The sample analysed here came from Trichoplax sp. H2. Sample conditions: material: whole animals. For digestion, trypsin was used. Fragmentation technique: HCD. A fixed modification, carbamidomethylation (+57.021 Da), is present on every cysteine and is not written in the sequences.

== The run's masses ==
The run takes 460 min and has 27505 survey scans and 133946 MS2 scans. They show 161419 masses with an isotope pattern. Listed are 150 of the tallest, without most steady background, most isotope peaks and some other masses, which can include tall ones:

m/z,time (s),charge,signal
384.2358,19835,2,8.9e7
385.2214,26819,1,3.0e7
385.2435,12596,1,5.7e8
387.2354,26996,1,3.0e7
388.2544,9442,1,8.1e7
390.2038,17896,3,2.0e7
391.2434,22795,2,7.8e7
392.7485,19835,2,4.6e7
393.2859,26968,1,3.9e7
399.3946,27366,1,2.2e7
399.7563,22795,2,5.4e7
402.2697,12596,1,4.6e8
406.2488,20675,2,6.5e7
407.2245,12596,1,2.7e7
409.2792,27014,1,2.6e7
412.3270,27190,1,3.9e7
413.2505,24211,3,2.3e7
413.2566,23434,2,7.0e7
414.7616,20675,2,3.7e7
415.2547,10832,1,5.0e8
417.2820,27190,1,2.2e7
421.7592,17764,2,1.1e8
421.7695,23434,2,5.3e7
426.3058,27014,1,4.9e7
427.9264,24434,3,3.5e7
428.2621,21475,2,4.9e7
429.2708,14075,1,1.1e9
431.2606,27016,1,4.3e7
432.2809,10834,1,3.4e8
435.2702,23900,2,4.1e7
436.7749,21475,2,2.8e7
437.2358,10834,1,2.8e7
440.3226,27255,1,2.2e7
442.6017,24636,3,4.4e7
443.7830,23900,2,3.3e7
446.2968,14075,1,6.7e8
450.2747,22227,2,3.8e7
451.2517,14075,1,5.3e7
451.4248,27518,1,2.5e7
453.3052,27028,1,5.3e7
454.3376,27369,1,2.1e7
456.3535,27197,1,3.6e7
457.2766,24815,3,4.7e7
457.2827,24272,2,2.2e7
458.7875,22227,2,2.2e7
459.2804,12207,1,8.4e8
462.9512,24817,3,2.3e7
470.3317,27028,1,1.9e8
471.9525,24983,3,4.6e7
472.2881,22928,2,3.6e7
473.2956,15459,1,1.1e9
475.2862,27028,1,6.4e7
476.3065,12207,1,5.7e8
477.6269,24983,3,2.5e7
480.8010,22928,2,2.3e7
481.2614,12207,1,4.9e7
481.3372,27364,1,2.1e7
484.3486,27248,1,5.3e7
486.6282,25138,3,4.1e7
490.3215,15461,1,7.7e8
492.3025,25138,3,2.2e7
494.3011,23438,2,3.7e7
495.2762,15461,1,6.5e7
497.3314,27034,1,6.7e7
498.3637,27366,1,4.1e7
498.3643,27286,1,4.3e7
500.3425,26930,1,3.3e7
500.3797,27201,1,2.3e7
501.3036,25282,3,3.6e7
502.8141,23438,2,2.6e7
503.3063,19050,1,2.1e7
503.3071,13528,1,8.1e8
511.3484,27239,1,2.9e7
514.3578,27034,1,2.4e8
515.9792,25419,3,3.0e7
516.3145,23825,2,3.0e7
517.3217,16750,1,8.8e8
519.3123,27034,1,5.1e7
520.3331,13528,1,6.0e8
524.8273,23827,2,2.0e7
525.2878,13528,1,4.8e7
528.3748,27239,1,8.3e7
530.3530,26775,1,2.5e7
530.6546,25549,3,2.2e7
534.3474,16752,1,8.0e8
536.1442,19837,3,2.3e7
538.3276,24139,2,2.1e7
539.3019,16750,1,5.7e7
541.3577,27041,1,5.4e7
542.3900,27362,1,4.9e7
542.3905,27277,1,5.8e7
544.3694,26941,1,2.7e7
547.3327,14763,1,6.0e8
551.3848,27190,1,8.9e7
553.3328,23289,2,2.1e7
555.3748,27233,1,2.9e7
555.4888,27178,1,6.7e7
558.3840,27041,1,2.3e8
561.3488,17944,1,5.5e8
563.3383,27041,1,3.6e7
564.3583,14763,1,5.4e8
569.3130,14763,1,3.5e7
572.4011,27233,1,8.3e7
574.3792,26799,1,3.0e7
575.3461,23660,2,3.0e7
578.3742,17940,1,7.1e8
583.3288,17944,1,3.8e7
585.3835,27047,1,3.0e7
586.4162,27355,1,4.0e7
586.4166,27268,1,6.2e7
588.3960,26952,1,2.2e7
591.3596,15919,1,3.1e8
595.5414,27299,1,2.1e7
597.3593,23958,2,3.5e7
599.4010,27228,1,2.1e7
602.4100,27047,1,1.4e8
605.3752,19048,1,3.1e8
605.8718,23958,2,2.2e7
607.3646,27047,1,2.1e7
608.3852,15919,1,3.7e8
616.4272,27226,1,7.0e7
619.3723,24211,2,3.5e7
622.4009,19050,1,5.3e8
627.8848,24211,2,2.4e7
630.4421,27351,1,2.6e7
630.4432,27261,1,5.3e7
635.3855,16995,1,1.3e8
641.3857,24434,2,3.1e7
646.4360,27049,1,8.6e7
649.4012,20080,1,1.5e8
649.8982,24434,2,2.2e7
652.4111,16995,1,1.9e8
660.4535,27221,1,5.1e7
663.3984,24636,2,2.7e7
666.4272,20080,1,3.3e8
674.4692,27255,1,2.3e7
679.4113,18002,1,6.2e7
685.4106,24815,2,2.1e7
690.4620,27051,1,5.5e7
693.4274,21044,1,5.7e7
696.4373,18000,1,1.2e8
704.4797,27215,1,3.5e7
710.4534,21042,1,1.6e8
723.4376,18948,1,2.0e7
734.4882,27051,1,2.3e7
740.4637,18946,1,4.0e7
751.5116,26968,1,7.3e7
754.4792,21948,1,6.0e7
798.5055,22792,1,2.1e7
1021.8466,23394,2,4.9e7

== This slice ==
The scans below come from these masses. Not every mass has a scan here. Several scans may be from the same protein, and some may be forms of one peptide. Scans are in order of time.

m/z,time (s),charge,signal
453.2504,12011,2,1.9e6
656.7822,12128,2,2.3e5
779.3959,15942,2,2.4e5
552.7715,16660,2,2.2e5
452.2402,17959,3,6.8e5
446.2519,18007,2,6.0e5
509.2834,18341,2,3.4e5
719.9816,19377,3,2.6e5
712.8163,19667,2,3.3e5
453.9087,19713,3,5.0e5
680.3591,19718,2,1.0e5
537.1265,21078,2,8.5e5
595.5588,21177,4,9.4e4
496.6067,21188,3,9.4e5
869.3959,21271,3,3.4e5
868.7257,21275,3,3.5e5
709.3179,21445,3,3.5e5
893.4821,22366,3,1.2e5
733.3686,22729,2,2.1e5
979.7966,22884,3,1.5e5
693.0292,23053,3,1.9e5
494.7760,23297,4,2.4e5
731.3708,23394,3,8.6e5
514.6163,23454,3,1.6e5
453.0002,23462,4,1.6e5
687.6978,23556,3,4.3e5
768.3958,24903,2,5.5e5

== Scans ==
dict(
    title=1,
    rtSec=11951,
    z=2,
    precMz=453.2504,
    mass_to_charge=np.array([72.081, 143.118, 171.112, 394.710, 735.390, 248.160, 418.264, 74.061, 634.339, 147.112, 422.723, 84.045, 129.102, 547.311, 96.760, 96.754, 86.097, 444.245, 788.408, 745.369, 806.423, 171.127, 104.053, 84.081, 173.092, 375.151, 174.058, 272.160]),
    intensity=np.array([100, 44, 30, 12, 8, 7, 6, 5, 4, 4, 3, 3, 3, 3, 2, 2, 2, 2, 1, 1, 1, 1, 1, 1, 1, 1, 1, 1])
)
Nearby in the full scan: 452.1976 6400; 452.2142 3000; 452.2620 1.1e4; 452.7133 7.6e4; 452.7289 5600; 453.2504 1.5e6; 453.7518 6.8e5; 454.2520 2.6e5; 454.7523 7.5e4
Marked peaks: 147.112: y1+, 248.160: y2+, 418.264: y4+, 547.311: y5+, 634.339: y6+, 735.390: y7+, 806.423: y8+, 171.112: b2+, 272.160: b3+, 129.102: y1-H2O+, 788.408: y8-H2O+, 394.710: y8-H2O++, 143.118: a2+, 444.245: precursor-H2O++, 173.092: internal AT, 375.151: internal TSEG, 72.081: immonium V, 74.061: immonium T, 84.045: immonium E-H2O, 84.081: immonium K-NH3, 86.097: immonium L/I
Assignment: VATSEGLTK
How sure: very high
Source protein: Retinol dehydrogenase 8 (TRIADDRAFT_63470, B3RJC7, Trichoplax adhaerens)

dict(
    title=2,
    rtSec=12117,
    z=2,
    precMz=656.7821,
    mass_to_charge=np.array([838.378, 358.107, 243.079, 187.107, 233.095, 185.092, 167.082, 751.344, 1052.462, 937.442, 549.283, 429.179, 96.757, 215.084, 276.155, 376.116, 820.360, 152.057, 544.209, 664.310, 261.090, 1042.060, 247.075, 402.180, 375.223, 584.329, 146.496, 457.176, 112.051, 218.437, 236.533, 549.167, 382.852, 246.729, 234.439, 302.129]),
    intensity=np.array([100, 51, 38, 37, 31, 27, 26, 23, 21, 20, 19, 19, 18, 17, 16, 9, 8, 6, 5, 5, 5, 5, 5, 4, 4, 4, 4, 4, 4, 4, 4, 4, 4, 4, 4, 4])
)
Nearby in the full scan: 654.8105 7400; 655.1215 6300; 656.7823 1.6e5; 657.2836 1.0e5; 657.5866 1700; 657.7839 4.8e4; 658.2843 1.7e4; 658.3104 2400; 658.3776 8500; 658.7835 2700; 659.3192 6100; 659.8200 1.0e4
Marked peaks: 276.155: y2+, 375.223: y3+, 549.283: y5+, 664.310: y6+, 751.344: y7+, 838.378: y8+, 937.442: y9+, 1052.462: y10+, 261.090: b2+, 376.116: b3+, 820.360: y8-H2O+, 243.079: b2-H2O+, 358.107: b3-H2O+, 457.176: b4-H2O+, 544.209: b5-H2O+, 233.095: a2+, 187.107: internal VS, 247.075: internal MD
Assignment: EMDVSSDSSVEK
How sure: very high
Source protein: Retinol dehydrogenase 8 (TRIADDRAFT_63470, B3RJC7, Trichoplax adhaerens)

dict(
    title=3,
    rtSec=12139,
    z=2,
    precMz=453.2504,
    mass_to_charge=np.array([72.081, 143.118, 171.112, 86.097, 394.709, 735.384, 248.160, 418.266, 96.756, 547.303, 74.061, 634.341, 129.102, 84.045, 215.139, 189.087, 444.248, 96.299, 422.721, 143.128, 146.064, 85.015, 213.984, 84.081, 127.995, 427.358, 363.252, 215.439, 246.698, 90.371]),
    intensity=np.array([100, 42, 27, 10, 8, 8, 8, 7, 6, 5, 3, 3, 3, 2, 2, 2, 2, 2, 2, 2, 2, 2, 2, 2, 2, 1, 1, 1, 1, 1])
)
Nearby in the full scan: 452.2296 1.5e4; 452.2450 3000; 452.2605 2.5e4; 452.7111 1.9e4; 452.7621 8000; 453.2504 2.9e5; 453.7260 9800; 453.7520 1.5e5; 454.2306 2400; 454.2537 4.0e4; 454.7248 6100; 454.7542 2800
Same precursor as scan 1, but 3 min later. Shared peaks include that scan's b2+, y2+, y4+, y5+, y6+ and y7+.
Marked peaks: 248.160: y2+, 418.266: y4+, 547.303: y5+, 634.341: y6+, 735.384: y7+, 171.112: b2+, 129.102: y1-H2O+, 394.709: y8-H2O++, 143.118: a2+, 444.248: precursor-H2O++, 189.087: internal TS, 215.139: internal LT, 72.081: immonium V, 74.061: immonium T, 84.045: immonium E-H2O, 84.081: immonium K-NH3, 86.097: immonium L/I
Assignment: VATSEGLTK
How sure: very high
Source protein: Retinol dehydrogenase 8 (TRIADDRAFT_63470, B3RJC7, Trichoplax adhaerens)

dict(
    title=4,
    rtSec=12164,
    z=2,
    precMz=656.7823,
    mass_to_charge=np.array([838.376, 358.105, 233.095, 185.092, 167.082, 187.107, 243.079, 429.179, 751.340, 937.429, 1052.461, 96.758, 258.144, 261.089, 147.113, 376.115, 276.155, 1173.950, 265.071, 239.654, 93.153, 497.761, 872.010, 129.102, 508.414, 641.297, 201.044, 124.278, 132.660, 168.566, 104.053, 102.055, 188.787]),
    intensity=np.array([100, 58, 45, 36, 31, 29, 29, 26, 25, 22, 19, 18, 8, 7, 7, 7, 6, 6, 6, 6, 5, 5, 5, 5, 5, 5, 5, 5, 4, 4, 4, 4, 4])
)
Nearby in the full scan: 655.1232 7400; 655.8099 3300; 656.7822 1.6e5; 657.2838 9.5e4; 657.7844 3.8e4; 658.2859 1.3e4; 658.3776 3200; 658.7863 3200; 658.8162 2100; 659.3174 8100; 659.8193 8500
The same precursor as scan 2. Recurring here: scan 2's b2+, b3+, y2+, y7+, y8+, y9+ and y10+.
Marked peaks: 147.113: y1+, 276.155: y2+, 751.340: y7+, 838.376: y8+, 937.429: y9+, 1052.461: y10+, 261.089: b2+, 376.115: b3+, 129.102: y1-H2O+, 258.144: y2-H2O+, 243.079: b2-H2O+, 358.105: b3-H2O+, 102.055: a1+, 233.095: a2+, 187.107: internal VS, 104.053: immonium M
Assignment: EMDVSSDSSVEK
How sure: very high
Source protein: Retinol dehydrogenase 8 (TRIADDRAFT_63470, B3RJC7, Trichoplax adhaerens)

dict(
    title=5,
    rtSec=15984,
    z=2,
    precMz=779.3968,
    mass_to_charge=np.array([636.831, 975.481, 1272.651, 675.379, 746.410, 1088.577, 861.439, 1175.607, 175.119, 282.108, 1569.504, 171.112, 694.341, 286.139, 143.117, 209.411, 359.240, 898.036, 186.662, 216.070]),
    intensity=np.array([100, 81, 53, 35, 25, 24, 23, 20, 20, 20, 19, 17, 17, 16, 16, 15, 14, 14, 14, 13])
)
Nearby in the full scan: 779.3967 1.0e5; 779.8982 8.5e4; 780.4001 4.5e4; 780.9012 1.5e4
Marked peaks: 175.119: y1+, 359.240: y3+, 675.379: y6+, 746.410: y7+, 861.439: y8+, 975.481: y9+, 1088.577: y10+, 1175.607: y11+, 1272.651: y12+, 636.831: y12++, 694.341: y13++, 171.112: b2+, 286.139: b3+, 143.117: a2+
Assignment: VADPSINDASTQAIR
How sure: very high
Source protein: Caffeoyl-CoA O-methyltransferase (TRIADDRAFT_38523, B3SD90, Trichoplax adhaerens)

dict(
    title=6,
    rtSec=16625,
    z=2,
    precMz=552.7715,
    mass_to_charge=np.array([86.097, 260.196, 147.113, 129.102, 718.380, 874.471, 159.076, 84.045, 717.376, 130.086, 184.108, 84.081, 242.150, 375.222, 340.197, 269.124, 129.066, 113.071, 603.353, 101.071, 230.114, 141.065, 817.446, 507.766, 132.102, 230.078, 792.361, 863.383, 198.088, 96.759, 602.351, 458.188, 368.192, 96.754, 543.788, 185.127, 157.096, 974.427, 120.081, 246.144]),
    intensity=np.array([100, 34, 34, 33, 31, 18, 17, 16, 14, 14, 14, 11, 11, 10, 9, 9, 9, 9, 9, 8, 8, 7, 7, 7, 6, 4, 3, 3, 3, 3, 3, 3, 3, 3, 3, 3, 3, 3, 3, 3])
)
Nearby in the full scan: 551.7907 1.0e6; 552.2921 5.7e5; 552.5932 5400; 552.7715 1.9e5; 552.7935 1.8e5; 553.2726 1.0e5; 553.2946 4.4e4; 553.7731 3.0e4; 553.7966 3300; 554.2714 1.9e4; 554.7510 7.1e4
Marked peaks: 132.102: y1+, 246.144: y2+, 792.361: y6+, 863.383: y7+, 129.066: b2+, 242.150: b3+, 101.071: a2+, 84.045: immonium E-H2O, 84.081: immonium K-NH3, 86.097: immonium L/I
Assignment: AGLAEKCENL
How sure: very high
Source protein: Expressed protein (TRIADDRAFT_63551, B3RIK7, Trichoplax adhaerens)

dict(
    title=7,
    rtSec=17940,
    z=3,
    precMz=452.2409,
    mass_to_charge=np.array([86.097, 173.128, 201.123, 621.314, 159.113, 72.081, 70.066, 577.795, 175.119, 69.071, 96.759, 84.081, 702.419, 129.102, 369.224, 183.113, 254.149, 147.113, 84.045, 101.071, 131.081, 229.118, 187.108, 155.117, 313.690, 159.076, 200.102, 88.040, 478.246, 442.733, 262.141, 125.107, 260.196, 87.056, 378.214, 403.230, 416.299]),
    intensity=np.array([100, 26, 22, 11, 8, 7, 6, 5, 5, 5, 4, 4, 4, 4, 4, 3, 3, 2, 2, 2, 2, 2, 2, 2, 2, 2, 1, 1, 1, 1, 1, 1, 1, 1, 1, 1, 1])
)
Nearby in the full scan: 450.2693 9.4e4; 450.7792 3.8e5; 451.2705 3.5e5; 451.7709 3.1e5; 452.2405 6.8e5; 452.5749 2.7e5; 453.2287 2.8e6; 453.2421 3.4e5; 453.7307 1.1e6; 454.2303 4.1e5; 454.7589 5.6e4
Marked peaks: 175.119: y1+, 369.224: y3+, 313.690: y5++, 378.214: y6++, 442.733: y7++, 478.246: y8++, 577.795: y10++, 621.314: y11++, 201.123: b2+, 183.113: b2-H2O+, 254.149: b3-H2O+, 173.128: a2+, 131.081: internal SA-CO, 159.076: internal SA, 200.102: internal AQ, 70.066: immonium P, 84.045: immonium E-H2O, 86.097: immonium L/I, 101.071: immonium Q
Assignment: ISAQAEETRPPR
How sure: very high
Source protein: Beta-ureidopropionase (TRIADDRAFT_26813, B3RYX4, Trichoplax adhaerens)

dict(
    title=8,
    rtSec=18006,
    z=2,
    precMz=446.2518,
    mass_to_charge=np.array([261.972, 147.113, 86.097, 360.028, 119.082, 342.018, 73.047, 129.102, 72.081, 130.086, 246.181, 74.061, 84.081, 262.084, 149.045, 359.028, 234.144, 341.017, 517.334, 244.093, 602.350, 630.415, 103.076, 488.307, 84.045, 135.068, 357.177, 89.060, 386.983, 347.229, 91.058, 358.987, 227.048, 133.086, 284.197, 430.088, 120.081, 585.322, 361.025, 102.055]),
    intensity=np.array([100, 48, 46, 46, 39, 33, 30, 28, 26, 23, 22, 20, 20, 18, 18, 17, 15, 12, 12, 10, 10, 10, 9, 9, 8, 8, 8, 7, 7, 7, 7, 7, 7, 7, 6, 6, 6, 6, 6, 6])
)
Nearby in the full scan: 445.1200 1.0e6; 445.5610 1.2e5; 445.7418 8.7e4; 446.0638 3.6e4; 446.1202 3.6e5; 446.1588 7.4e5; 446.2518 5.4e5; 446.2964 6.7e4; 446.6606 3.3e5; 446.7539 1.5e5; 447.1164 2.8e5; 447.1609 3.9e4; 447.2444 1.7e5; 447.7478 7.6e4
Marked peaks: 147.113: y1+, 234.144: y2+, 347.229: y3+, 517.334: y5+, 630.415: y6+, 262.084: b2+, 129.102: y1-H2O+, 130.086: y1-NH3+, 74.061: a1+, 284.197: internal IGI, 84.081: immonium K-NH3, 86.097: immonium L/I
Assignment: TCIGIISK
How sure: very high
Source protein: Expressed protein (TRIADDRAFT_63551, B3RIK7, Trichoplax adhaerens)

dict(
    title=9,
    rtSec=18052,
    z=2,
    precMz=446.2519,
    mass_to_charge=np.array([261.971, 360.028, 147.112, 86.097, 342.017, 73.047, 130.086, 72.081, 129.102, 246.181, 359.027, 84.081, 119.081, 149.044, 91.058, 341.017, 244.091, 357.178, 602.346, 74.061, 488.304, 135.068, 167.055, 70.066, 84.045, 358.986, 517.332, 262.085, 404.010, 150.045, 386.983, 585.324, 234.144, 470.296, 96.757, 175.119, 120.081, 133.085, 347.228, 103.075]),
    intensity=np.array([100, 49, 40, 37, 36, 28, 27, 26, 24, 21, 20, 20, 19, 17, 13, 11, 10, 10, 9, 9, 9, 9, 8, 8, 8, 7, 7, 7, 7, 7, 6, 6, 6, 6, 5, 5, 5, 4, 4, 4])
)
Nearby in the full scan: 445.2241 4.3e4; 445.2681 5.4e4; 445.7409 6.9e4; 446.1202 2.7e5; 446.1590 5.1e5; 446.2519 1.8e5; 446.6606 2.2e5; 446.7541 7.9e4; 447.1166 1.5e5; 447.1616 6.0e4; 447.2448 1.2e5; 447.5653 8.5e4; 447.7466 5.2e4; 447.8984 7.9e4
The same precursor as scan 8. Recurring here: that scan's b2+, y1+, y2+, y3+ and y5+.
Marked peaks: 147.112: y1+, 234.144: y2+, 347.228: y3+, 517.332: y5+, 262.085: b2+, 129.102: y1-H2O+, 130.086: y1-NH3+, 74.061: a1+, 84.081: immonium K-NH3, 86.097: immonium L/I
Assignment: TCIGIISK
How sure: very high
Source protein: Expressed protein (TRIADDRAFT_63551, B3RIK7, Trichoplax adhaerens)

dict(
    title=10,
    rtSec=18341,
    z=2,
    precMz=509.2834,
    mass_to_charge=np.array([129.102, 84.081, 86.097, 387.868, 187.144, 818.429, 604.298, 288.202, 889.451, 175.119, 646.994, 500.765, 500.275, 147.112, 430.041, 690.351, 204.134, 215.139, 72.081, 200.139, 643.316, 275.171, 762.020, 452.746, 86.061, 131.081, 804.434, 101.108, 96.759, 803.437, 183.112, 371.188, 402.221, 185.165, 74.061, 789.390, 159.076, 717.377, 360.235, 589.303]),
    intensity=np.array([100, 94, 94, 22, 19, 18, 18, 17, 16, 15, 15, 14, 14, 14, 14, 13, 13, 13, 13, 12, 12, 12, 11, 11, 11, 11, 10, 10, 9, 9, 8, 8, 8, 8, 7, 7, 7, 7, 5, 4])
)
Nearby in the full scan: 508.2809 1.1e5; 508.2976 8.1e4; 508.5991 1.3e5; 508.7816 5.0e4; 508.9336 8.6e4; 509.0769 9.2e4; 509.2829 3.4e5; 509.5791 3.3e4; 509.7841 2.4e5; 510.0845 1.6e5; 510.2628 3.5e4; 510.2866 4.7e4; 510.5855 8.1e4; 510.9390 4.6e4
Marked peaks: 147.112: y1+, 204.134: y2+, 275.171: y3+, 604.298: y6+, 717.377: y7+, 818.429: y8+, 200.139: b2+, 129.102: y1-H2O+, 183.112: b2-NH3+, 101.108: a1+, 500.275: precursor-H2O++, 500.765: precursor-NH3++, 74.061: immonium T, 84.081: immonium K-NH3, 86.097: immonium L/I
Assignment: KATLAEEAGK
How sure: very high
Source protein: Retinol dehydrogenase 8 (TRIADDRAFT_63470, B3RJC7, Trichoplax adhaerens)

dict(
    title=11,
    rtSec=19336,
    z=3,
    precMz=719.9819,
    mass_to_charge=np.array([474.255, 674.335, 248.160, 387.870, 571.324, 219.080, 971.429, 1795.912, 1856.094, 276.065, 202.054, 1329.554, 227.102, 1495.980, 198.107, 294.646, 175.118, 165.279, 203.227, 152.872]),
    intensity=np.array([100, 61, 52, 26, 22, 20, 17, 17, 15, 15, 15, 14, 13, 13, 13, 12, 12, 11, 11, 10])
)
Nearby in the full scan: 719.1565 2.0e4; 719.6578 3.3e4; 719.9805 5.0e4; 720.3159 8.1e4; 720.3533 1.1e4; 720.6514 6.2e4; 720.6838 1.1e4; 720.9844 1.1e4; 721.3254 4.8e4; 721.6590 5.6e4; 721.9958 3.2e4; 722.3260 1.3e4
Marked peaks: 248.160: y2+, 474.255: y4+, 674.335: y6+, 219.080: b2+, 227.102: internal EP
Assignment: AM(ox)NQEKDLDM(ox)FEAEPETK
How sure: low
Source protein: Retinol dehydrogenase 8 (TRIADDRAFT_63470, B3RJC7, Trichoplax adhaerens), if the peptide is right

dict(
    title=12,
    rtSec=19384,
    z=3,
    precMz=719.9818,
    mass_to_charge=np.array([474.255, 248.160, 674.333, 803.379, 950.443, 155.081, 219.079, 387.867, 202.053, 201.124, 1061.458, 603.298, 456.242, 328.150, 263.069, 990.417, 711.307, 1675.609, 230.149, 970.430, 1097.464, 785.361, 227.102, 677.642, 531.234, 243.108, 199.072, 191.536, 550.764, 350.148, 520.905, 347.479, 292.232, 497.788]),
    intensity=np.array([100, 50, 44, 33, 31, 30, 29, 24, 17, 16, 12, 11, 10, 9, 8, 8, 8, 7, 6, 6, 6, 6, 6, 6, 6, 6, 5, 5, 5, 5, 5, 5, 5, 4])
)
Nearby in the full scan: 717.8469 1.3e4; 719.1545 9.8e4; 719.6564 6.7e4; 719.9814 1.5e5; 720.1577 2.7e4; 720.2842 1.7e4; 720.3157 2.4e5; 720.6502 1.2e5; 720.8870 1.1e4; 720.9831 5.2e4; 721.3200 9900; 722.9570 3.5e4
Marked peaks: 248.160: y2+, 474.255: y4+, 603.298: y5+, 674.333: y6+, 803.379: y7+, 950.443: y8+, 970.430: y16++, 219.079: b2+, 1061.458: b9+, 531.234: b9++, 230.149: y2-H2O+, 456.242: y4-H2O+, 785.361: y7-H2O+, 155.081: b2-CH4SO+, 227.102: internal EP, 243.108: internal NQ, 263.069: internal DM(ox), 328.150: internal PET
Assignment: AM(ox)NQEKDLDM(ox)FEAEPETK
How sure: high
Source protein: Retinol dehydrogenase 8 (TRIADDRAFT_63470, B3RJC7, Trichoplax adhaerens)

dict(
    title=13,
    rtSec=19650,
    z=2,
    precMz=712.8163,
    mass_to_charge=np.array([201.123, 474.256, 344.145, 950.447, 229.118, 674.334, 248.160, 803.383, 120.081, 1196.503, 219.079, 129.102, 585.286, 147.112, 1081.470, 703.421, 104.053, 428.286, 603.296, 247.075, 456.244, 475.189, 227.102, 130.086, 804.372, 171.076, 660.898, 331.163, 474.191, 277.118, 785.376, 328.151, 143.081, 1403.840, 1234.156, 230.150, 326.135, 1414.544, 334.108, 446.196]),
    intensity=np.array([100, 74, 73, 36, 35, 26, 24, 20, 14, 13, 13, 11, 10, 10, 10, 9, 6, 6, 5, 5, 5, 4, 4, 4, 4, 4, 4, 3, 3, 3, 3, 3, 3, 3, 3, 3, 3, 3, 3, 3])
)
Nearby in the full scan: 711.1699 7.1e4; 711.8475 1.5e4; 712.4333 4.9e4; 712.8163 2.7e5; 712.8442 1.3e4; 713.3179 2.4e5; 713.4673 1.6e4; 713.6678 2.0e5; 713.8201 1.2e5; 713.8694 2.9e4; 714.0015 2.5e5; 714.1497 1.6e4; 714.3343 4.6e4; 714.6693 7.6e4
Compared with scan 12, the neutral mass is about 733.31 Da lighter. Shared peaks include scan 12's y2+, y4+, y5+, y6+, y7+ and y8+.
Marked peaks: 147.112: y1+, 248.160: y2+, 474.256: y4+, 603.296: y5+, 674.334: y6+, 803.383: y7+, 950.447: y8+, 1196.503: y10+, 229.118: b2+, 344.145: b3+, 475.189: b4+, 129.102: y1-H2O+, 130.086: y1-NH3+, 230.150: y2-H2O+, 456.244: y4-H2O+, 585.286: y5-H2O+, 785.376: y7-H2O+, 326.135: b3-H2O+, 201.123: a2+, 219.079: internal DM-CO, 227.102: internal EP, 247.075: internal DM, 277.118: internal FE, 328.151: internal PET, 104.053: immonium M, 120.081: immonium F
Assignment: DLDMFEAEPETK
How sure: very high
Source protein: Retinol dehydrogenase 8 (TRIADDRAFT_63470, B3RJC7, Trichoplax adhaerens)

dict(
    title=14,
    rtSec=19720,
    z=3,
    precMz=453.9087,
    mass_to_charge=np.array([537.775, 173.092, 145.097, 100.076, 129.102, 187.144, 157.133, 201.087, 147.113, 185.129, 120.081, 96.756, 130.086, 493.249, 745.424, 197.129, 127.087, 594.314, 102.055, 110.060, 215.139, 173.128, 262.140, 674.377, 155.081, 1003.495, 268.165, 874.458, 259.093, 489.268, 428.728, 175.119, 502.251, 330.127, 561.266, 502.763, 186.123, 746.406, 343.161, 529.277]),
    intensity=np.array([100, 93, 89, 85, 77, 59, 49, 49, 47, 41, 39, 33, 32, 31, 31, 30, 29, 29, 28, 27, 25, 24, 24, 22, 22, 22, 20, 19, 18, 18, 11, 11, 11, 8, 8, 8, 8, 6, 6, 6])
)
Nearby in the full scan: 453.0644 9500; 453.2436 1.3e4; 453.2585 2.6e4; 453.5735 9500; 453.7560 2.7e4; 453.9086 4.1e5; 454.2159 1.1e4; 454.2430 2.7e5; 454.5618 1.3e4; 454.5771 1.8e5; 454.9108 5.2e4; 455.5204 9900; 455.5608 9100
Marked peaks: 147.113: y1+, 262.140: y2+, 489.268: y4+, 674.377: y6+, 745.424: y7+, 874.458: y8+, 1003.495: y9+, 502.251: y9++, 537.775: y10++, 594.314: y11++, 173.092: b2+, 493.249: b10++, 129.102: y1-H2O+, 130.086: y1-NH3+, 428.728: y8-H2O++, 155.081: b2-H2O+, 268.165: b3-H2O+, 145.097: a2+, 157.133: internal LA-CO, 185.129: internal LA, 186.123: internal GK, 187.144: internal TL-CO, 197.129: internal TL-H2O, 201.087: internal AE, 215.139: internal TL, 259.093: internal EE, 330.127: internal AEE, 343.161: internal NLD, 102.055: immonium E
Assignment: ATLAEEAGKNLDK
How sure: very high
Source protein: Retinol dehydrogenase 8 (TRIADDRAFT_63470, B3RJC7, Trichoplax adhaerens)

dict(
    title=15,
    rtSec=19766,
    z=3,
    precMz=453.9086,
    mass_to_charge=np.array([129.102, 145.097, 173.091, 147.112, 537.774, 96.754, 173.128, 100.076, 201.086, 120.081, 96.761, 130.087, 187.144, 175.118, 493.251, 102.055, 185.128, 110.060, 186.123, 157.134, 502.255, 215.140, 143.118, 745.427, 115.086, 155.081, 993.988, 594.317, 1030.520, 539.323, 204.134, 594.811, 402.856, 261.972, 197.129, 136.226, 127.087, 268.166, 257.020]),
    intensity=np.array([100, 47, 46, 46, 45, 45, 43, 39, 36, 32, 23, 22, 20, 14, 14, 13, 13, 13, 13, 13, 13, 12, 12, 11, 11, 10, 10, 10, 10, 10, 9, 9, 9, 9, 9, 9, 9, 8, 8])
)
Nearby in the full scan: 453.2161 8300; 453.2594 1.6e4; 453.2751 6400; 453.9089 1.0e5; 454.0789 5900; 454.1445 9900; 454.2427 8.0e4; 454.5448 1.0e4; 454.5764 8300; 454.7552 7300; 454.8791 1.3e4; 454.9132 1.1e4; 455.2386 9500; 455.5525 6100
Same precursor as scan 14. Recurring here: that scan's b2+, b10++, y1+, y7+, y9++, y10++ and y11++.
Marked peaks: 147.112: y1+, 745.427: y7+, 502.255: y9++, 537.774: y10++, 594.317: y11++, 173.091: b2+, 493.251: b10++, 129.102: y1-H2O+, 130.087: y1-NH3+, 155.081: b2-H2O+, 268.166: b3-H2O+, 145.097: a2+, 102.055: immonium E
Assignment: ATLAEEAGKNLDK
How sure: very high
Source protein: Retinol dehydrogenase 8 (TRIADDRAFT_63470, B3RJC7, Trichoplax adhaerens)

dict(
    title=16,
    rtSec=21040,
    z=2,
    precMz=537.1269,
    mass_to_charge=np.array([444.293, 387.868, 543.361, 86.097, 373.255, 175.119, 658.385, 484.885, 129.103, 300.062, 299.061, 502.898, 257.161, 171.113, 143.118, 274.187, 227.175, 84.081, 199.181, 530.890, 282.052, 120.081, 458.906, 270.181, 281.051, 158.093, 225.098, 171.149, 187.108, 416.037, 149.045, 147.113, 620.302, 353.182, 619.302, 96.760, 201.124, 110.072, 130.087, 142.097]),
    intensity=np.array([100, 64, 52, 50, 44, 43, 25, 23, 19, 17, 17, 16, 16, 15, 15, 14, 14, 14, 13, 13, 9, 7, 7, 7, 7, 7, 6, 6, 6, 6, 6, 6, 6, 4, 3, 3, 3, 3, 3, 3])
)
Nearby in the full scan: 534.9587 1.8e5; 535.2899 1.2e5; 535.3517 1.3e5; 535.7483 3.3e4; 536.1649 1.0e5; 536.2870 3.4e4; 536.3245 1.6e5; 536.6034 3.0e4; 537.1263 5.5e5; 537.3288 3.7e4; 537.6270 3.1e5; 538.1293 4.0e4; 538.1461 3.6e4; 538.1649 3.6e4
Marked peaks: none made
Assignment: not identified

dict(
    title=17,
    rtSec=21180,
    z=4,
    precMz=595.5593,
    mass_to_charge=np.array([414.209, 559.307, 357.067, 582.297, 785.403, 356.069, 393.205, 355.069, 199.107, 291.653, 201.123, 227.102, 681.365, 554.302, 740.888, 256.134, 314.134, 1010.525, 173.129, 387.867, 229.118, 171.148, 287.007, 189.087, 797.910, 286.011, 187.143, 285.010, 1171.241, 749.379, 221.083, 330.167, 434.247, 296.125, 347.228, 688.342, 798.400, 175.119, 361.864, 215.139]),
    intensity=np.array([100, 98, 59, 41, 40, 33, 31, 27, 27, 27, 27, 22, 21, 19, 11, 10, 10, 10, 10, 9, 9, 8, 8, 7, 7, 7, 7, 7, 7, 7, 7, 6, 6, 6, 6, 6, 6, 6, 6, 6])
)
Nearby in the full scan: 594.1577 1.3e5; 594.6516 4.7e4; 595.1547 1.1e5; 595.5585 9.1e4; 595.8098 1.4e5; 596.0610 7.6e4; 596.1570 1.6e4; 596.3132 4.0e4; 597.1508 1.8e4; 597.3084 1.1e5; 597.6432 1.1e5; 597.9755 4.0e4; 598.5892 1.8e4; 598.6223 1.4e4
Marked peaks: 347.228: y3+, 559.307: y5+, 785.403: y7+, 393.205: y7++, 414.209: b3+, 256.134: b4++, 582.297: b5+, 291.653: b5++, 681.365: b6+, 1010.525: b9+, 740.888: b13++, 797.910: b14++, 554.302: a5+, 173.129: internal TV-CO, 187.143: internal TL-CO, 199.107: internal PE-CO, 201.123: internal TV, 215.139: internal TL, 227.102: internal PE, 296.125: internal PDT-H2O, 314.134: internal PDT, 330.167: internal DTL
Assignment: REQPAVDTLKVNENPEPDTVK
How sure: very high
Source protein: Arf-GAP domain-containing protein (TRIADDRAFT_64381, B3SC19, Trichoplax adhaerens)

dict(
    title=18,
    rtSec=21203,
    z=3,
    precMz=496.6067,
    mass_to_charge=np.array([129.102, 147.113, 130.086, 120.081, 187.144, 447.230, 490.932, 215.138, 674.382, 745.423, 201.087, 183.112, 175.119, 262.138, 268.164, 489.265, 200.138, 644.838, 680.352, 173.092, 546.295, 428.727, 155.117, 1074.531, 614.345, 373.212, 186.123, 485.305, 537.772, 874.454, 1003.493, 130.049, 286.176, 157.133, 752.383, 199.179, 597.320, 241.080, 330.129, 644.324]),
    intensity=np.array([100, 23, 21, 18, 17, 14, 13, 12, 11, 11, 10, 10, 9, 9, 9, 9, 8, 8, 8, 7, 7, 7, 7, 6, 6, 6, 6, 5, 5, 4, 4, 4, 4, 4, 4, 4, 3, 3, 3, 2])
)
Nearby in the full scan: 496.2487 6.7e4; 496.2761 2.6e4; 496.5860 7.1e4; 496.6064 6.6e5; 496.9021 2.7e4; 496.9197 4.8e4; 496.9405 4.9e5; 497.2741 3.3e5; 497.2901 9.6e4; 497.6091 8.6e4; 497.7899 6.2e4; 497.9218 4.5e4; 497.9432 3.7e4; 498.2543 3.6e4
Against scan 14, the neutral mass is about 128.09 Da heavier. The peaks in common include that scan's y1+, y2+, y4+, y6+, y7+, y8+, y9+ and y10++.
Marked peaks: 147.113: y1+, 262.138: y2+, 489.265: y4+, 674.382: y6+, 745.423: y7+, 373.212: y7++, 874.454: y8+, 1003.493: y9+, 1074.531: y10+, 537.772: y10++, 644.838: y12++, 680.352: y13++, 200.138: b2+, 485.305: b5+, 614.345: b6+, 129.102: y1-H2O+, 130.086: y1-NH3+, 428.727: y8-H2O++, 183.112: b2-NH3+, 597.320: b6-NH3+, 490.932: precursor-NH3+++, 173.092: internal AT, 186.123: internal GK, 187.144: internal TL-CO, 201.087: internal AE, 215.138: internal TL, 268.164: internal ATL-H2O, 286.176: internal ATL, 330.129: internal AEE
Assignment: KATLAEEAGKNLDK
How sure: very high
Source protein: Retinol dehydrogenase 8 (TRIADDRAFT_63470, B3RJC7, Trichoplax adhaerens)

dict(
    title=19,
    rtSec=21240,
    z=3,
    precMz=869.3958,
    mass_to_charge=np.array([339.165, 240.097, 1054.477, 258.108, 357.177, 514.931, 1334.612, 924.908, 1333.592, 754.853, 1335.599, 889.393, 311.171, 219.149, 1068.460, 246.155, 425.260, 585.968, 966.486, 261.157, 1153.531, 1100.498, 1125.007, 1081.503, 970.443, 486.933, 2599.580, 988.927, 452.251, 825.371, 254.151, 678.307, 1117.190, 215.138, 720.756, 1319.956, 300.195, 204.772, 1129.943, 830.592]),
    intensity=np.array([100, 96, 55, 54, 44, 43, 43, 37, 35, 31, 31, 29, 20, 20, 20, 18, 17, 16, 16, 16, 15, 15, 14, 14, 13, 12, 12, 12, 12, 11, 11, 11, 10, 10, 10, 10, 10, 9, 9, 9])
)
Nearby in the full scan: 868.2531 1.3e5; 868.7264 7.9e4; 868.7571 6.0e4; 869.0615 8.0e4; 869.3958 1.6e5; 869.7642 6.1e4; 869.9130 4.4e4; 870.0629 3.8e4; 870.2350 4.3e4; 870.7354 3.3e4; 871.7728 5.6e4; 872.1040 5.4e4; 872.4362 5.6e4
Marked peaks: 425.260: y3+, 970.443: y8+, 1333.592: y11+, 988.927: y18++, 258.108: b2+, 357.177: b3+, 1081.503: y9-H2O+, 240.097: b2-H2O+, 339.165: b3-H2O+, 452.251: b4-H2O+
Assignment: EQVLSAEAGGDDVSFEEESAEHIR picked at isotope +2
How sure: high
Source protein: HP domain-containing protein (TRIADDRAFT_29352, B3S5C5, Trichoplax adhaerens)

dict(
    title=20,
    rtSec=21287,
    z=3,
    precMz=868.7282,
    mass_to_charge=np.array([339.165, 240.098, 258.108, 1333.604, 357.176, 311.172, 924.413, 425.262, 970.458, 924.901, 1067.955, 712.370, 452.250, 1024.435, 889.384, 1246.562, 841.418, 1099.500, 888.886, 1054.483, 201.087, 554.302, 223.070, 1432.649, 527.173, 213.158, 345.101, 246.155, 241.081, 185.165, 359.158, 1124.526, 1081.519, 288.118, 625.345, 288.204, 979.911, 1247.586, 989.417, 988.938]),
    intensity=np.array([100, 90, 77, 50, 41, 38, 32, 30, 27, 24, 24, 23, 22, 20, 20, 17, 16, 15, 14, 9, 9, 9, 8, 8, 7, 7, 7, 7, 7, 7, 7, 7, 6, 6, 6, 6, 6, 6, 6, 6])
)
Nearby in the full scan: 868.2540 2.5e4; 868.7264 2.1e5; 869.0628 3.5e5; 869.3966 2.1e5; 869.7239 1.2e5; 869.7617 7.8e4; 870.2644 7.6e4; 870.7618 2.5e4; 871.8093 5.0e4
Marked peaks: 288.204: y2+, 425.262: y3+, 554.302: y4+, 625.345: y5+, 712.370: y6+, 841.418: y7+, 970.458: y8+, 1099.500: y9+, 1246.562: y10+, 1333.604: y11+, 1432.649: y12+, 888.886: y16++, 924.413: y17++, 988.938: y18++, 1024.435: y19++, 1067.955: y20++, 258.108: b2+, 357.176: b3+, 979.911: y18-H2O++, 240.098: b2-H2O+, 241.081: b2-NH3+, 339.165: b3-H2O+, 452.250: b4-H2O+, 185.165: internal VL-CO, 201.087: internal AE, 213.158: internal VL, 288.118: internal SAE, 345.101: internal GGDD, 359.158: internal SAEA, 889.384: y16++ isotope
Assignment: EQVLSAEAGGDDVSFEEESAEHIR
How sure: very high
Source protein: HP domain-containing protein (TRIADDRAFT_29352, B3S5C5, Trichoplax adhaerens)

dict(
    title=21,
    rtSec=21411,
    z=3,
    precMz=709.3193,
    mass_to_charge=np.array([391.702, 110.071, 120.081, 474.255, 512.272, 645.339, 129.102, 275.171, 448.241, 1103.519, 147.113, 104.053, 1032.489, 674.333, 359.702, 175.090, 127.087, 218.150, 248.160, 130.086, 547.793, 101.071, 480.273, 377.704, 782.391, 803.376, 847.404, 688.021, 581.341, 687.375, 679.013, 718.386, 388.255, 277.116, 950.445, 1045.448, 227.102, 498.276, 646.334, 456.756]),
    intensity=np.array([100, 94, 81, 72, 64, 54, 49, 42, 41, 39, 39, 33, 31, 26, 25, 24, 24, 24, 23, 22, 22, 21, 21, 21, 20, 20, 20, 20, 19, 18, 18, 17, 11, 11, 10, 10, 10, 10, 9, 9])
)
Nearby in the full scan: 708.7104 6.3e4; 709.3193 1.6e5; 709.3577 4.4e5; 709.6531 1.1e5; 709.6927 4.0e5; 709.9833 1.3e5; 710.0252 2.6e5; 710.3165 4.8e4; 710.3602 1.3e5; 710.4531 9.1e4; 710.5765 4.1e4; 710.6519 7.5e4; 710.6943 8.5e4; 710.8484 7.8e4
Relative to scan 12, the neutral mass is about 31.99 Da lighter. Shared peaks include scan 12's y2+, y4+, y6+, y7+ and y8+.
Marked peaks: 147.113: y1+, 248.160: y2+, 474.255: y4+, 674.333: y6+, 803.376: y7+, 950.445: y8+, 129.102: y1-H2O+, 130.086: y1-NH3+, 175.090: a2+, 101.071: immonium Q, 104.053: immonium M, 120.081: immonium F
Assignment: AMNQEKDLDMFEAEPETK
How sure: high
Source protein: Retinol dehydrogenase 8 (TRIADDRAFT_63470, B3RJC7, Trichoplax adhaerens)

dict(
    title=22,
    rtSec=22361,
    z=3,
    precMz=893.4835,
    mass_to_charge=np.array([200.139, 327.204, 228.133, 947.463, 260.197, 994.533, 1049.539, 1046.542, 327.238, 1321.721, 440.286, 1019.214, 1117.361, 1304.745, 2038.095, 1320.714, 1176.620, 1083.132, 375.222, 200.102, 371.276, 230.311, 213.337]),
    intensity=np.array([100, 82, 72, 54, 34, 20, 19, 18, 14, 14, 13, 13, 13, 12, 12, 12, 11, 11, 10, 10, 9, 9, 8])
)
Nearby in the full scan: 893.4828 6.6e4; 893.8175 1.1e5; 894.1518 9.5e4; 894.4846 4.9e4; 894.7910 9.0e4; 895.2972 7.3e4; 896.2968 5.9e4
Marked peaks: 260.197: y2+, 375.222: y3+, 947.463: y8+, 1046.542: y9+, 1176.620: y22++, 228.133: b2+, 327.204: b3+, 440.286: b4+, 1320.714: b13+, 200.139: a2+, 200.102: internal AQ, 1321.721: b13+ isotope
Assignment: NIVIAAPKPSQSNIAQVSQDEIDLK
How sure: high
Source protein: HP domain-containing protein (TRIADDRAFT_29352, B3S5C5, Trichoplax adhaerens)

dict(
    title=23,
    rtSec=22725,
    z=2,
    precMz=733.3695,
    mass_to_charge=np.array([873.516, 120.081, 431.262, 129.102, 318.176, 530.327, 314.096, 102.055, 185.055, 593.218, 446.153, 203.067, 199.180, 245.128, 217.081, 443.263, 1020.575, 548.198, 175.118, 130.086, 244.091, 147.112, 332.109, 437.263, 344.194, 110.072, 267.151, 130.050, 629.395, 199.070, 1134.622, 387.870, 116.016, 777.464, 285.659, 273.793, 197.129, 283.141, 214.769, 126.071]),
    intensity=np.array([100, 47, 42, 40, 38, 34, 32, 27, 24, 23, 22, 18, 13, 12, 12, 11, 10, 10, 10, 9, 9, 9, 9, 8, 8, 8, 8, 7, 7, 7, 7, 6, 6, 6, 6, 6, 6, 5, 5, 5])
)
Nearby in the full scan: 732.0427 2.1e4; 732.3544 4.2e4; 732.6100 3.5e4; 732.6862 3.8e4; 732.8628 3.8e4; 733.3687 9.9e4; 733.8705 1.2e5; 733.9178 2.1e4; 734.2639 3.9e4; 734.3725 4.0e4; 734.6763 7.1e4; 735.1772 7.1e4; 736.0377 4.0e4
Marked peaks: 147.112: y1+, 318.176: y3+, 431.262: y4+, 530.327: y5+, 629.395: y6+, 873.516: y8+, 437.263: y8++, 1020.575: y9+, 1134.622: y10+, 203.067: b2+, 332.109: b3+, 446.153: b4+, 593.218: b5+, 129.102: y1-H2O+, 130.086: y1-NH3+, 185.055: b2-H2O+, 314.096: b3-H2O+, 199.070: internal SE-H2O, 217.081: internal SE, 244.091: internal EN, 245.128: internal FP, 344.194: internal PFV, 443.263: internal PFVV, 102.055: immonium E, 120.081: immonium F
Assignment: DSENFPFVVLGNK
How sure: very high
Source protein: Rab7 protein (TRIADDRAFT_20105, B3RID8, Trichoplax adhaerens)

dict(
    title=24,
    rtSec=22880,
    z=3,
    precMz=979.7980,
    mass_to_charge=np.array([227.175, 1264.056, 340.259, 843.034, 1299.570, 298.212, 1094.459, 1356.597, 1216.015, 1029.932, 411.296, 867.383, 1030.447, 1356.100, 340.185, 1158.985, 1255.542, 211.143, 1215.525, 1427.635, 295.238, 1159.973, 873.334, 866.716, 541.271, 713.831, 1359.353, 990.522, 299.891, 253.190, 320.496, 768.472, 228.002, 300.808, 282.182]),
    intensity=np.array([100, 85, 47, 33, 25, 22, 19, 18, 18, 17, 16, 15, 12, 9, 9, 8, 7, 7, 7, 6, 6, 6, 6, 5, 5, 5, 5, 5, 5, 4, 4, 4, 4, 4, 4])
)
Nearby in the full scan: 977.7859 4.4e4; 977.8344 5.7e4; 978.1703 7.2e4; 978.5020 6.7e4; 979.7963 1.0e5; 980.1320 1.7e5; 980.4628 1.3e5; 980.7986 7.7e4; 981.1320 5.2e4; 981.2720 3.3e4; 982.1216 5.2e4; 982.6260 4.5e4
Marked peaks: 541.271: y12++, 713.831: y15++, 1029.932: y20++, 1094.459: y21++, 1158.985: y22++, 1215.525: y23++, 1264.056: y24++, 1299.570: y25++, 866.716: y25+++, 1356.100: y26++, 227.175: b2+, 340.259: b3+, 411.296: b4+, 1255.542: y24-NH3++, 211.143: internal PL, 282.182: internal IAP, 298.212: internal LIA, 340.185: internal PLE, 1356.597: y26++ isotope
Assignment: ILIAPLEECEDLDETDRGAGGFGSTGSK
How sure: high
Source protein: Deoxyuridine 5'-triphosphate nucleotidohydrolase (TRIADDRAFT_24211, B3RU43, Trichoplax adhaerens)

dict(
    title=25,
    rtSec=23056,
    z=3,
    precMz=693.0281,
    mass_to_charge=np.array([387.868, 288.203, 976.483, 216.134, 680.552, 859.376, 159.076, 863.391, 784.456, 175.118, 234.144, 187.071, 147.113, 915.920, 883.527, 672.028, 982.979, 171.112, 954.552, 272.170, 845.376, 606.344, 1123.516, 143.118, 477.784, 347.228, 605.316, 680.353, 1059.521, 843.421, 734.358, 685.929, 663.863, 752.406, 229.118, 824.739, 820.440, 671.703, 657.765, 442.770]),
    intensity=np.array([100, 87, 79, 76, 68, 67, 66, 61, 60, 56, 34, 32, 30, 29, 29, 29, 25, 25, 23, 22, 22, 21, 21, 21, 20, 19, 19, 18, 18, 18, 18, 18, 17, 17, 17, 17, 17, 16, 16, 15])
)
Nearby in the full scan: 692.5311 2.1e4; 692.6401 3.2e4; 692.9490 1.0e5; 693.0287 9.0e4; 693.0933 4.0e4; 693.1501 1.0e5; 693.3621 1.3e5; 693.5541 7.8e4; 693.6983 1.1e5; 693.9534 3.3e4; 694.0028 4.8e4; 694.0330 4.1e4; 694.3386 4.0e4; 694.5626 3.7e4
Marked peaks: 147.113: y1+, 234.144: y2+, 347.228: y3+, 605.316: y5+, 734.358: y6+, 863.391: y7+, 976.483: y8+, 1123.516: y9+, 171.112: b2+, 784.456: b8+, 883.527: b9+, 954.552: b10+, 477.784: b10++, 216.134: y2-H2O+, 1059.521: y9-CH4SO+, 143.118: a2+, 159.076: internal GE-CO, 187.071: internal GE
Assignment: IGVSKGELVAM(ox)LEEEELSK
How sure: very high
Source protein: ADP-ribosylation factor-like protein 1 (TRIADDRAFT_51633, B3RK59, Trichoplax adhaerens)

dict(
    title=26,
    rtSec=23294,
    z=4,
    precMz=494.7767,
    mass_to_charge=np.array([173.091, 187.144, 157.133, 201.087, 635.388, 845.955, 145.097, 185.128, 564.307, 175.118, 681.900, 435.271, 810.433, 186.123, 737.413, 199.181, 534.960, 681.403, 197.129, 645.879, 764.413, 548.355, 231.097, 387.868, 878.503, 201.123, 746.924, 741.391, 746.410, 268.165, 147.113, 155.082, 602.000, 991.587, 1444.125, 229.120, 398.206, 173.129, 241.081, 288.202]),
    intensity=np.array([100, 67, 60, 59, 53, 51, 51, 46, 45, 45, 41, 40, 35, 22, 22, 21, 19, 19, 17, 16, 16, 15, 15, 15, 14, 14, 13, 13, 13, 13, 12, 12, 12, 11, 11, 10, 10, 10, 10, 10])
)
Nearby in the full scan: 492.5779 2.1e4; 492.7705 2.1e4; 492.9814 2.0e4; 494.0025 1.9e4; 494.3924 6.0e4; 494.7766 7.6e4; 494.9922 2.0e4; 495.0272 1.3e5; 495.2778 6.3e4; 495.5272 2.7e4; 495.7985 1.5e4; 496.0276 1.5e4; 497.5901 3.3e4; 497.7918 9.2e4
Against scan 14, the neutral mass is about 616.37 Da heavier. Recurring here: that scan's b2+. Moved by the same mass, divided by the ion's charge: scan 14's y2+ to 878.503 (y7+ here), y9++ to 810.433 (y14++ here), y10++ to 845.955 (y15++ here).
Marked peaks: 175.118: y1+, 288.202: y2+, 435.271: y3+, 548.355: y4+, 635.388: y5+, 878.503: y7+, 991.587: y8+, 645.879: y11++, 681.403: y12++, 810.433: y14++, 845.955: y15++, 564.307: y15+++, 602.000: y16+++, 173.091: b2+, 737.413: y13-NH3++, 155.082: b2-H2O+, 268.165: b3-H2O+, 145.097: a2+, 157.133: internal LA-CO, 173.129: internal SL-CO, 185.128: internal LA, 186.123: internal GK, 201.087: internal AE, 201.123: internal SL, 229.120: internal LD
Assignment: ATLAEEAGKNLDKSLFIR
How sure: very high
Source protein: Retinol dehydrogenase 8 (TRIADDRAFT_63470, B3RJC7, Trichoplax adhaerens)

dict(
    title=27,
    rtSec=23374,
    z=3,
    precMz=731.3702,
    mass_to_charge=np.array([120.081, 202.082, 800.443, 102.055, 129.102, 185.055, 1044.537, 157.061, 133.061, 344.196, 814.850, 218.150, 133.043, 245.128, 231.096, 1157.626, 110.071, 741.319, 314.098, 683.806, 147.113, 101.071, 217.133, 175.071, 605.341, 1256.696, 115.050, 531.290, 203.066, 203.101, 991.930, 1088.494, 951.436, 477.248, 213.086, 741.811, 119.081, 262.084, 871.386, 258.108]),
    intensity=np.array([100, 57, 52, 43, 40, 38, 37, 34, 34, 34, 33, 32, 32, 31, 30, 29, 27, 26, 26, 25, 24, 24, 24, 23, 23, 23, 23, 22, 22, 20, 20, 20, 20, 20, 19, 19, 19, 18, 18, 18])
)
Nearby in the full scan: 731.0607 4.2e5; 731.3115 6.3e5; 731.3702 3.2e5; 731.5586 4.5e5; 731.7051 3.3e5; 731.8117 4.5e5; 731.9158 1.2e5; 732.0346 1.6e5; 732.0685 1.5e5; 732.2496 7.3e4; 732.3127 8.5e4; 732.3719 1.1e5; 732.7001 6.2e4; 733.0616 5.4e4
Relative to scan 23, the neutral mass is about 726.36 Da heavier. The peaks in common include scan 23's b2+. Shifted by that mass, divided by the ion's charge: that scan's y3+ to 1044.537 (y9+ here), y4+ to 1157.626 (y10+ here), y5+ to 1256.696 (y11+ here), y8++ to 800.443 (y14++ here).
Marked peaks: 531.290: y4+, 1044.537: y9+, 1157.626: y10+, 1256.696: y11+, 800.443: y14++, 203.066: b2+, 185.055: b2-H2O+, 314.098: b3-H2O+, 175.071: a2+, 344.196: internal PFV, 102.055: immonium E, 120.081: immonium F
Assignment: DSENFPFVVLGNKVDLENR
How sure: high
Source protein: Rab7 protein (TRIADDRAFT_20105, B3RID8, Trichoplax adhaerens)

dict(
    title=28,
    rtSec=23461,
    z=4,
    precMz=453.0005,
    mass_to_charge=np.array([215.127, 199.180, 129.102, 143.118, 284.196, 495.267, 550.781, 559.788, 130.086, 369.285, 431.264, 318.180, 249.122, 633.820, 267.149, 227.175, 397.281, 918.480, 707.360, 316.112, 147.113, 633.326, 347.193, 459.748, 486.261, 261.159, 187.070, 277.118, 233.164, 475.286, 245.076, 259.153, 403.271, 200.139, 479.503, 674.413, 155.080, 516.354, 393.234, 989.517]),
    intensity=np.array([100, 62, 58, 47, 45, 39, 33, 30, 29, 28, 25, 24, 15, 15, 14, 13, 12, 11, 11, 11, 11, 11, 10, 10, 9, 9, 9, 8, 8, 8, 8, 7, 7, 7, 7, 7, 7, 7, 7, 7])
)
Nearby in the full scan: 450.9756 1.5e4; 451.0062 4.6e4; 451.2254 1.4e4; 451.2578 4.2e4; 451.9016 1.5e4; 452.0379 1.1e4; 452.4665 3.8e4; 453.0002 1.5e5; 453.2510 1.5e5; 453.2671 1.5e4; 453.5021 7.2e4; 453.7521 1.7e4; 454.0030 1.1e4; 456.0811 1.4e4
Marked peaks: 147.113: y1+, 347.193: y3+, 475.286: y4+, 674.413: y6+, 918.480: y8+, 459.748: y8++, 989.517: y9+, 495.267: y9++, 559.788: y10++, 633.326: y11++, 227.175: b2+, 284.196: b3+, 397.281: b4+, 129.102: y1-H2O+, 130.086: y1-NH3+, 486.261: y9-H2O++, 550.781: y10-H2O++, 199.180: a2+, 369.285: a4+, 187.070: internal AD, 200.139: internal AK, 233.164: internal IF-CO, 245.076: internal DE, 249.122: internal FE-CO, 261.159: internal IF, 277.118: internal FE, 316.112: internal EAD, 318.180: internal GIF, 431.264: internal IGIF
Assignment: LIGIFFEADEAKKAEK
How sure: very high
Source protein: Uncharacterized protein (TRIADDRAFT_63899, B3RW73, Trichoplax adhaerens)

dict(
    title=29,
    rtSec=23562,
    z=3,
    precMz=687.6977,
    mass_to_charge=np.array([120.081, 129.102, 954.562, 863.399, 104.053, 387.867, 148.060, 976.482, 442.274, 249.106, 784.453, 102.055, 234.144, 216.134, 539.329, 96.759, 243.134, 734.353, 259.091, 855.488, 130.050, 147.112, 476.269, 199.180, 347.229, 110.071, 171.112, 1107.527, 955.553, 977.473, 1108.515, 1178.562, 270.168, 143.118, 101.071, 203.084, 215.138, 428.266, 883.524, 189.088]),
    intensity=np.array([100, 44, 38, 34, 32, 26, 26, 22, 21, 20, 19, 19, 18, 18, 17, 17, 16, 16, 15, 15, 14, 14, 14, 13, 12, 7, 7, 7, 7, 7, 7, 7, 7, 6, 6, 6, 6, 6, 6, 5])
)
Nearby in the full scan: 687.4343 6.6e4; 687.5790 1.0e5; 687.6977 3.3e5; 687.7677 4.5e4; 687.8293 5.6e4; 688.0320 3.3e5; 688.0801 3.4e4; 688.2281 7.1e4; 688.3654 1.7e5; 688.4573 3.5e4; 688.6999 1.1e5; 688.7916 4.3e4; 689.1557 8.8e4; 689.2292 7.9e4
Relative to scan 25, this peptide measures about 15.99 Da lighter. Shared peaks include scan 25's b9+, b10+, y1+, y2+, y3+, y6+, y7+ and y8+. Moved by the same mass: scan 25's y9+ to 1107.527.
Marked peaks: 147.112: y1+, 234.144: y2+, 347.229: y3+, 476.269: y4+, 734.353: y6+, 863.399: y7+, 976.482: y8+, 1107.527: y9+, 1178.562: y10+, 171.112: b2+, 784.453: b8+, 883.524: b9+, 954.562: b10+, 129.102: y1-H2O+, 216.134: y2-H2O+, 143.118: a2+, 203.084: internal AM, 215.138: internal EL-CO, 243.134: internal EL, 259.091: internal EE, 102.055: immonium E, 104.053: immonium M
Assignment: IGVSKGELVAMLEEEELSK
How sure: very high
Source protein: ADP-ribosylation factor-like protein 1 (TRIADDRAFT_51633, B3RK59, Trichoplax adhaerens)

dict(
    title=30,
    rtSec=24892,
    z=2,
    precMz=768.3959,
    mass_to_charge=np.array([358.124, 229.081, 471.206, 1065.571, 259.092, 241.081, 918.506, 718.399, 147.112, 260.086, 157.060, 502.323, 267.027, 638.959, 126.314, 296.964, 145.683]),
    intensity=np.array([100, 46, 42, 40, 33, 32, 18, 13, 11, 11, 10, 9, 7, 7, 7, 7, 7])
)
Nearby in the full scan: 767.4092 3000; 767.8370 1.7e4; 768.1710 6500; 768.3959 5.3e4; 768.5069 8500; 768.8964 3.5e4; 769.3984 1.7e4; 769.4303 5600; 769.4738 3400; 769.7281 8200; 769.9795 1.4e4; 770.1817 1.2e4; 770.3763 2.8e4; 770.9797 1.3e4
Marked peaks: 147.112: y1+, 502.323: y4+, 718.399: y6+, 918.506: y8+, 1065.571: y9+, 229.081: b2+, 358.124: b3+, 471.206: b4+, 241.081: internal EE-H2O, 259.092: internal EE
Assignment: (ac)-GEEIFSLESLLEK
How sure: very high
Source protein: Beta-ureidopropionase (TRIADDRAFT_26813, B3RYX4, Trichoplax adhaerens)

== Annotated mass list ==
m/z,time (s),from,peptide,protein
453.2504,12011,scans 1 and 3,VATSEGLTK,Retinol dehydrogenase 8 (B3RJC7)
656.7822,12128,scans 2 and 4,EMDVSSDSSVEK,Retinol dehydrogenase 8 (B3RJC7)
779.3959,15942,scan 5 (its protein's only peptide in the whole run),VADPSINDASTQAIR,Caffeoyl-CoA O-methyltransferase (B3SD90) (rests on one peptide)
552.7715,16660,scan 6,AGLAEKCENL,Expressed protein (B3RIK7)
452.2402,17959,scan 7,ISAQAEETRPPR,Beta-ureidopropionase (B3RYX4)
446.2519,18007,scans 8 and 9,TCIGIISK,Expressed protein (B3RIK7)
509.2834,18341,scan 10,KATLAEEAGK,Retinol dehydrogenase 8 (B3RJC7)
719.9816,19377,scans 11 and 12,AM(ox)NQEKDLDM(ox)FEAEPETK,Retinol dehydrogenase 8 (B3RJC7)
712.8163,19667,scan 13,DLDMFEAEPETK,Retinol dehydrogenase 8 (B3RJC7)
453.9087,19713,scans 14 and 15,ATLAEEAGKNLDK,Retinol dehydrogenase 8 (B3RJC7)
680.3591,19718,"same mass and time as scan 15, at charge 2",ATLAEEAGKNLDK,Retinol dehydrogenase 8 (B3RJC7)
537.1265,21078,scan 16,no label,-
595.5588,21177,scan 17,REQPAVDTLKVNENPEPDTVK,Arf-GAP domain-containing protein (B3SC19)
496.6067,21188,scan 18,KATLAEEAGKNLDK,Retinol dehydrogenase 8 (B3RJC7)
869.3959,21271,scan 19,EQVLSAEAGGDDVSFEEESAEHIR picked at isotope +2,HP domain-containing protein (B3S5C5)
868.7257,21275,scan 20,EQVLSAEAGGDDVSFEEESAEHIR,HP domain-containing protein (B3S5C5)
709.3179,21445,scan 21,AMNQEKDLDMFEAEPETK,Retinol dehydrogenase 8 (B3RJC7)
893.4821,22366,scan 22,NIVIAAPKPSQSNIAQVSQDEIDLK,HP domain-containing protein (B3S5C5)
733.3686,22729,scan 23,DSENFPFVVLGNK,Rab7 protein (B3RID8)
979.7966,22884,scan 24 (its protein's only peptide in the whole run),ILIAPLEECEDLDETDRGAGGFGSTGSK,Deoxyuridine 5'-triphosphate nucleotidohydrolase (B3RU43) (rests on one peptide)
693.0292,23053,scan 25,IGVSKGELVAM(ox)LEEEELSK,ADP-ribosylation factor-like protein 1 (B3RK59)
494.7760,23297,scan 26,ATLAEEAGKNLDKSLFIR,Retinol dehydrogenase 8 (B3RJC7)
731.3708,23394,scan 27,DSENFPFVVLGNKVDLENR,Rab7 protein (B3RID8)
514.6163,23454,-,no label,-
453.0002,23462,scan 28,LIGIFFEADEAKKAEK,Uncharacterized protein (B3RW73)
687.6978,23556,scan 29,IGVSKGELVAMLEEEELSK,ADP-ribosylation factor-like protein 1 (B3RK59)
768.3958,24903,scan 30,(ac)-GEEIFSLESLLEK,Beta-ureidopropionase (B3RYX4)

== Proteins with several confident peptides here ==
- Scans 1, 2, 3, 4, 10, 12, 13, 14, 15, 18, 21 and 26: 8 peptides of Retinol dehydrogenase 8 (TRIADDRAFT_63470, B3RJC7, Trichoplax adhaerens). These scans cover residues 40-70, 196-213 and 254-262 of its 292 residues. Scan 11 may belong here too.
- Scans 6, 8 and 9: 2 peptides of Expressed protein (TRIADDRAFT_63551, B3RIK7, Trichoplax adhaerens). These scans cover residues 71-78 and 142-151 of its 151 residues.
- Scans 7 and 30: 2 peptides of Beta-ureidopropionase (TRIADDRAFT_26813, B3RYX4, Trichoplax adhaerens). These scans cover residues 2-14 and 58-69 of its 383 residues.
- Scans 19, 20 and 22: 2 peptides of HP domain-containing protein (TRIADDRAFT_29352, B3S5C5, Trichoplax adhaerens). These scans cover residues 226-249 and 348-372 of its 814 residues.
- Scans 23 and 27: 2 peptides of Rab7 protein (TRIADDRAFT_20105, B3RID8, Trichoplax adhaerens). These scans cover residues 114-132 of its 205 residues.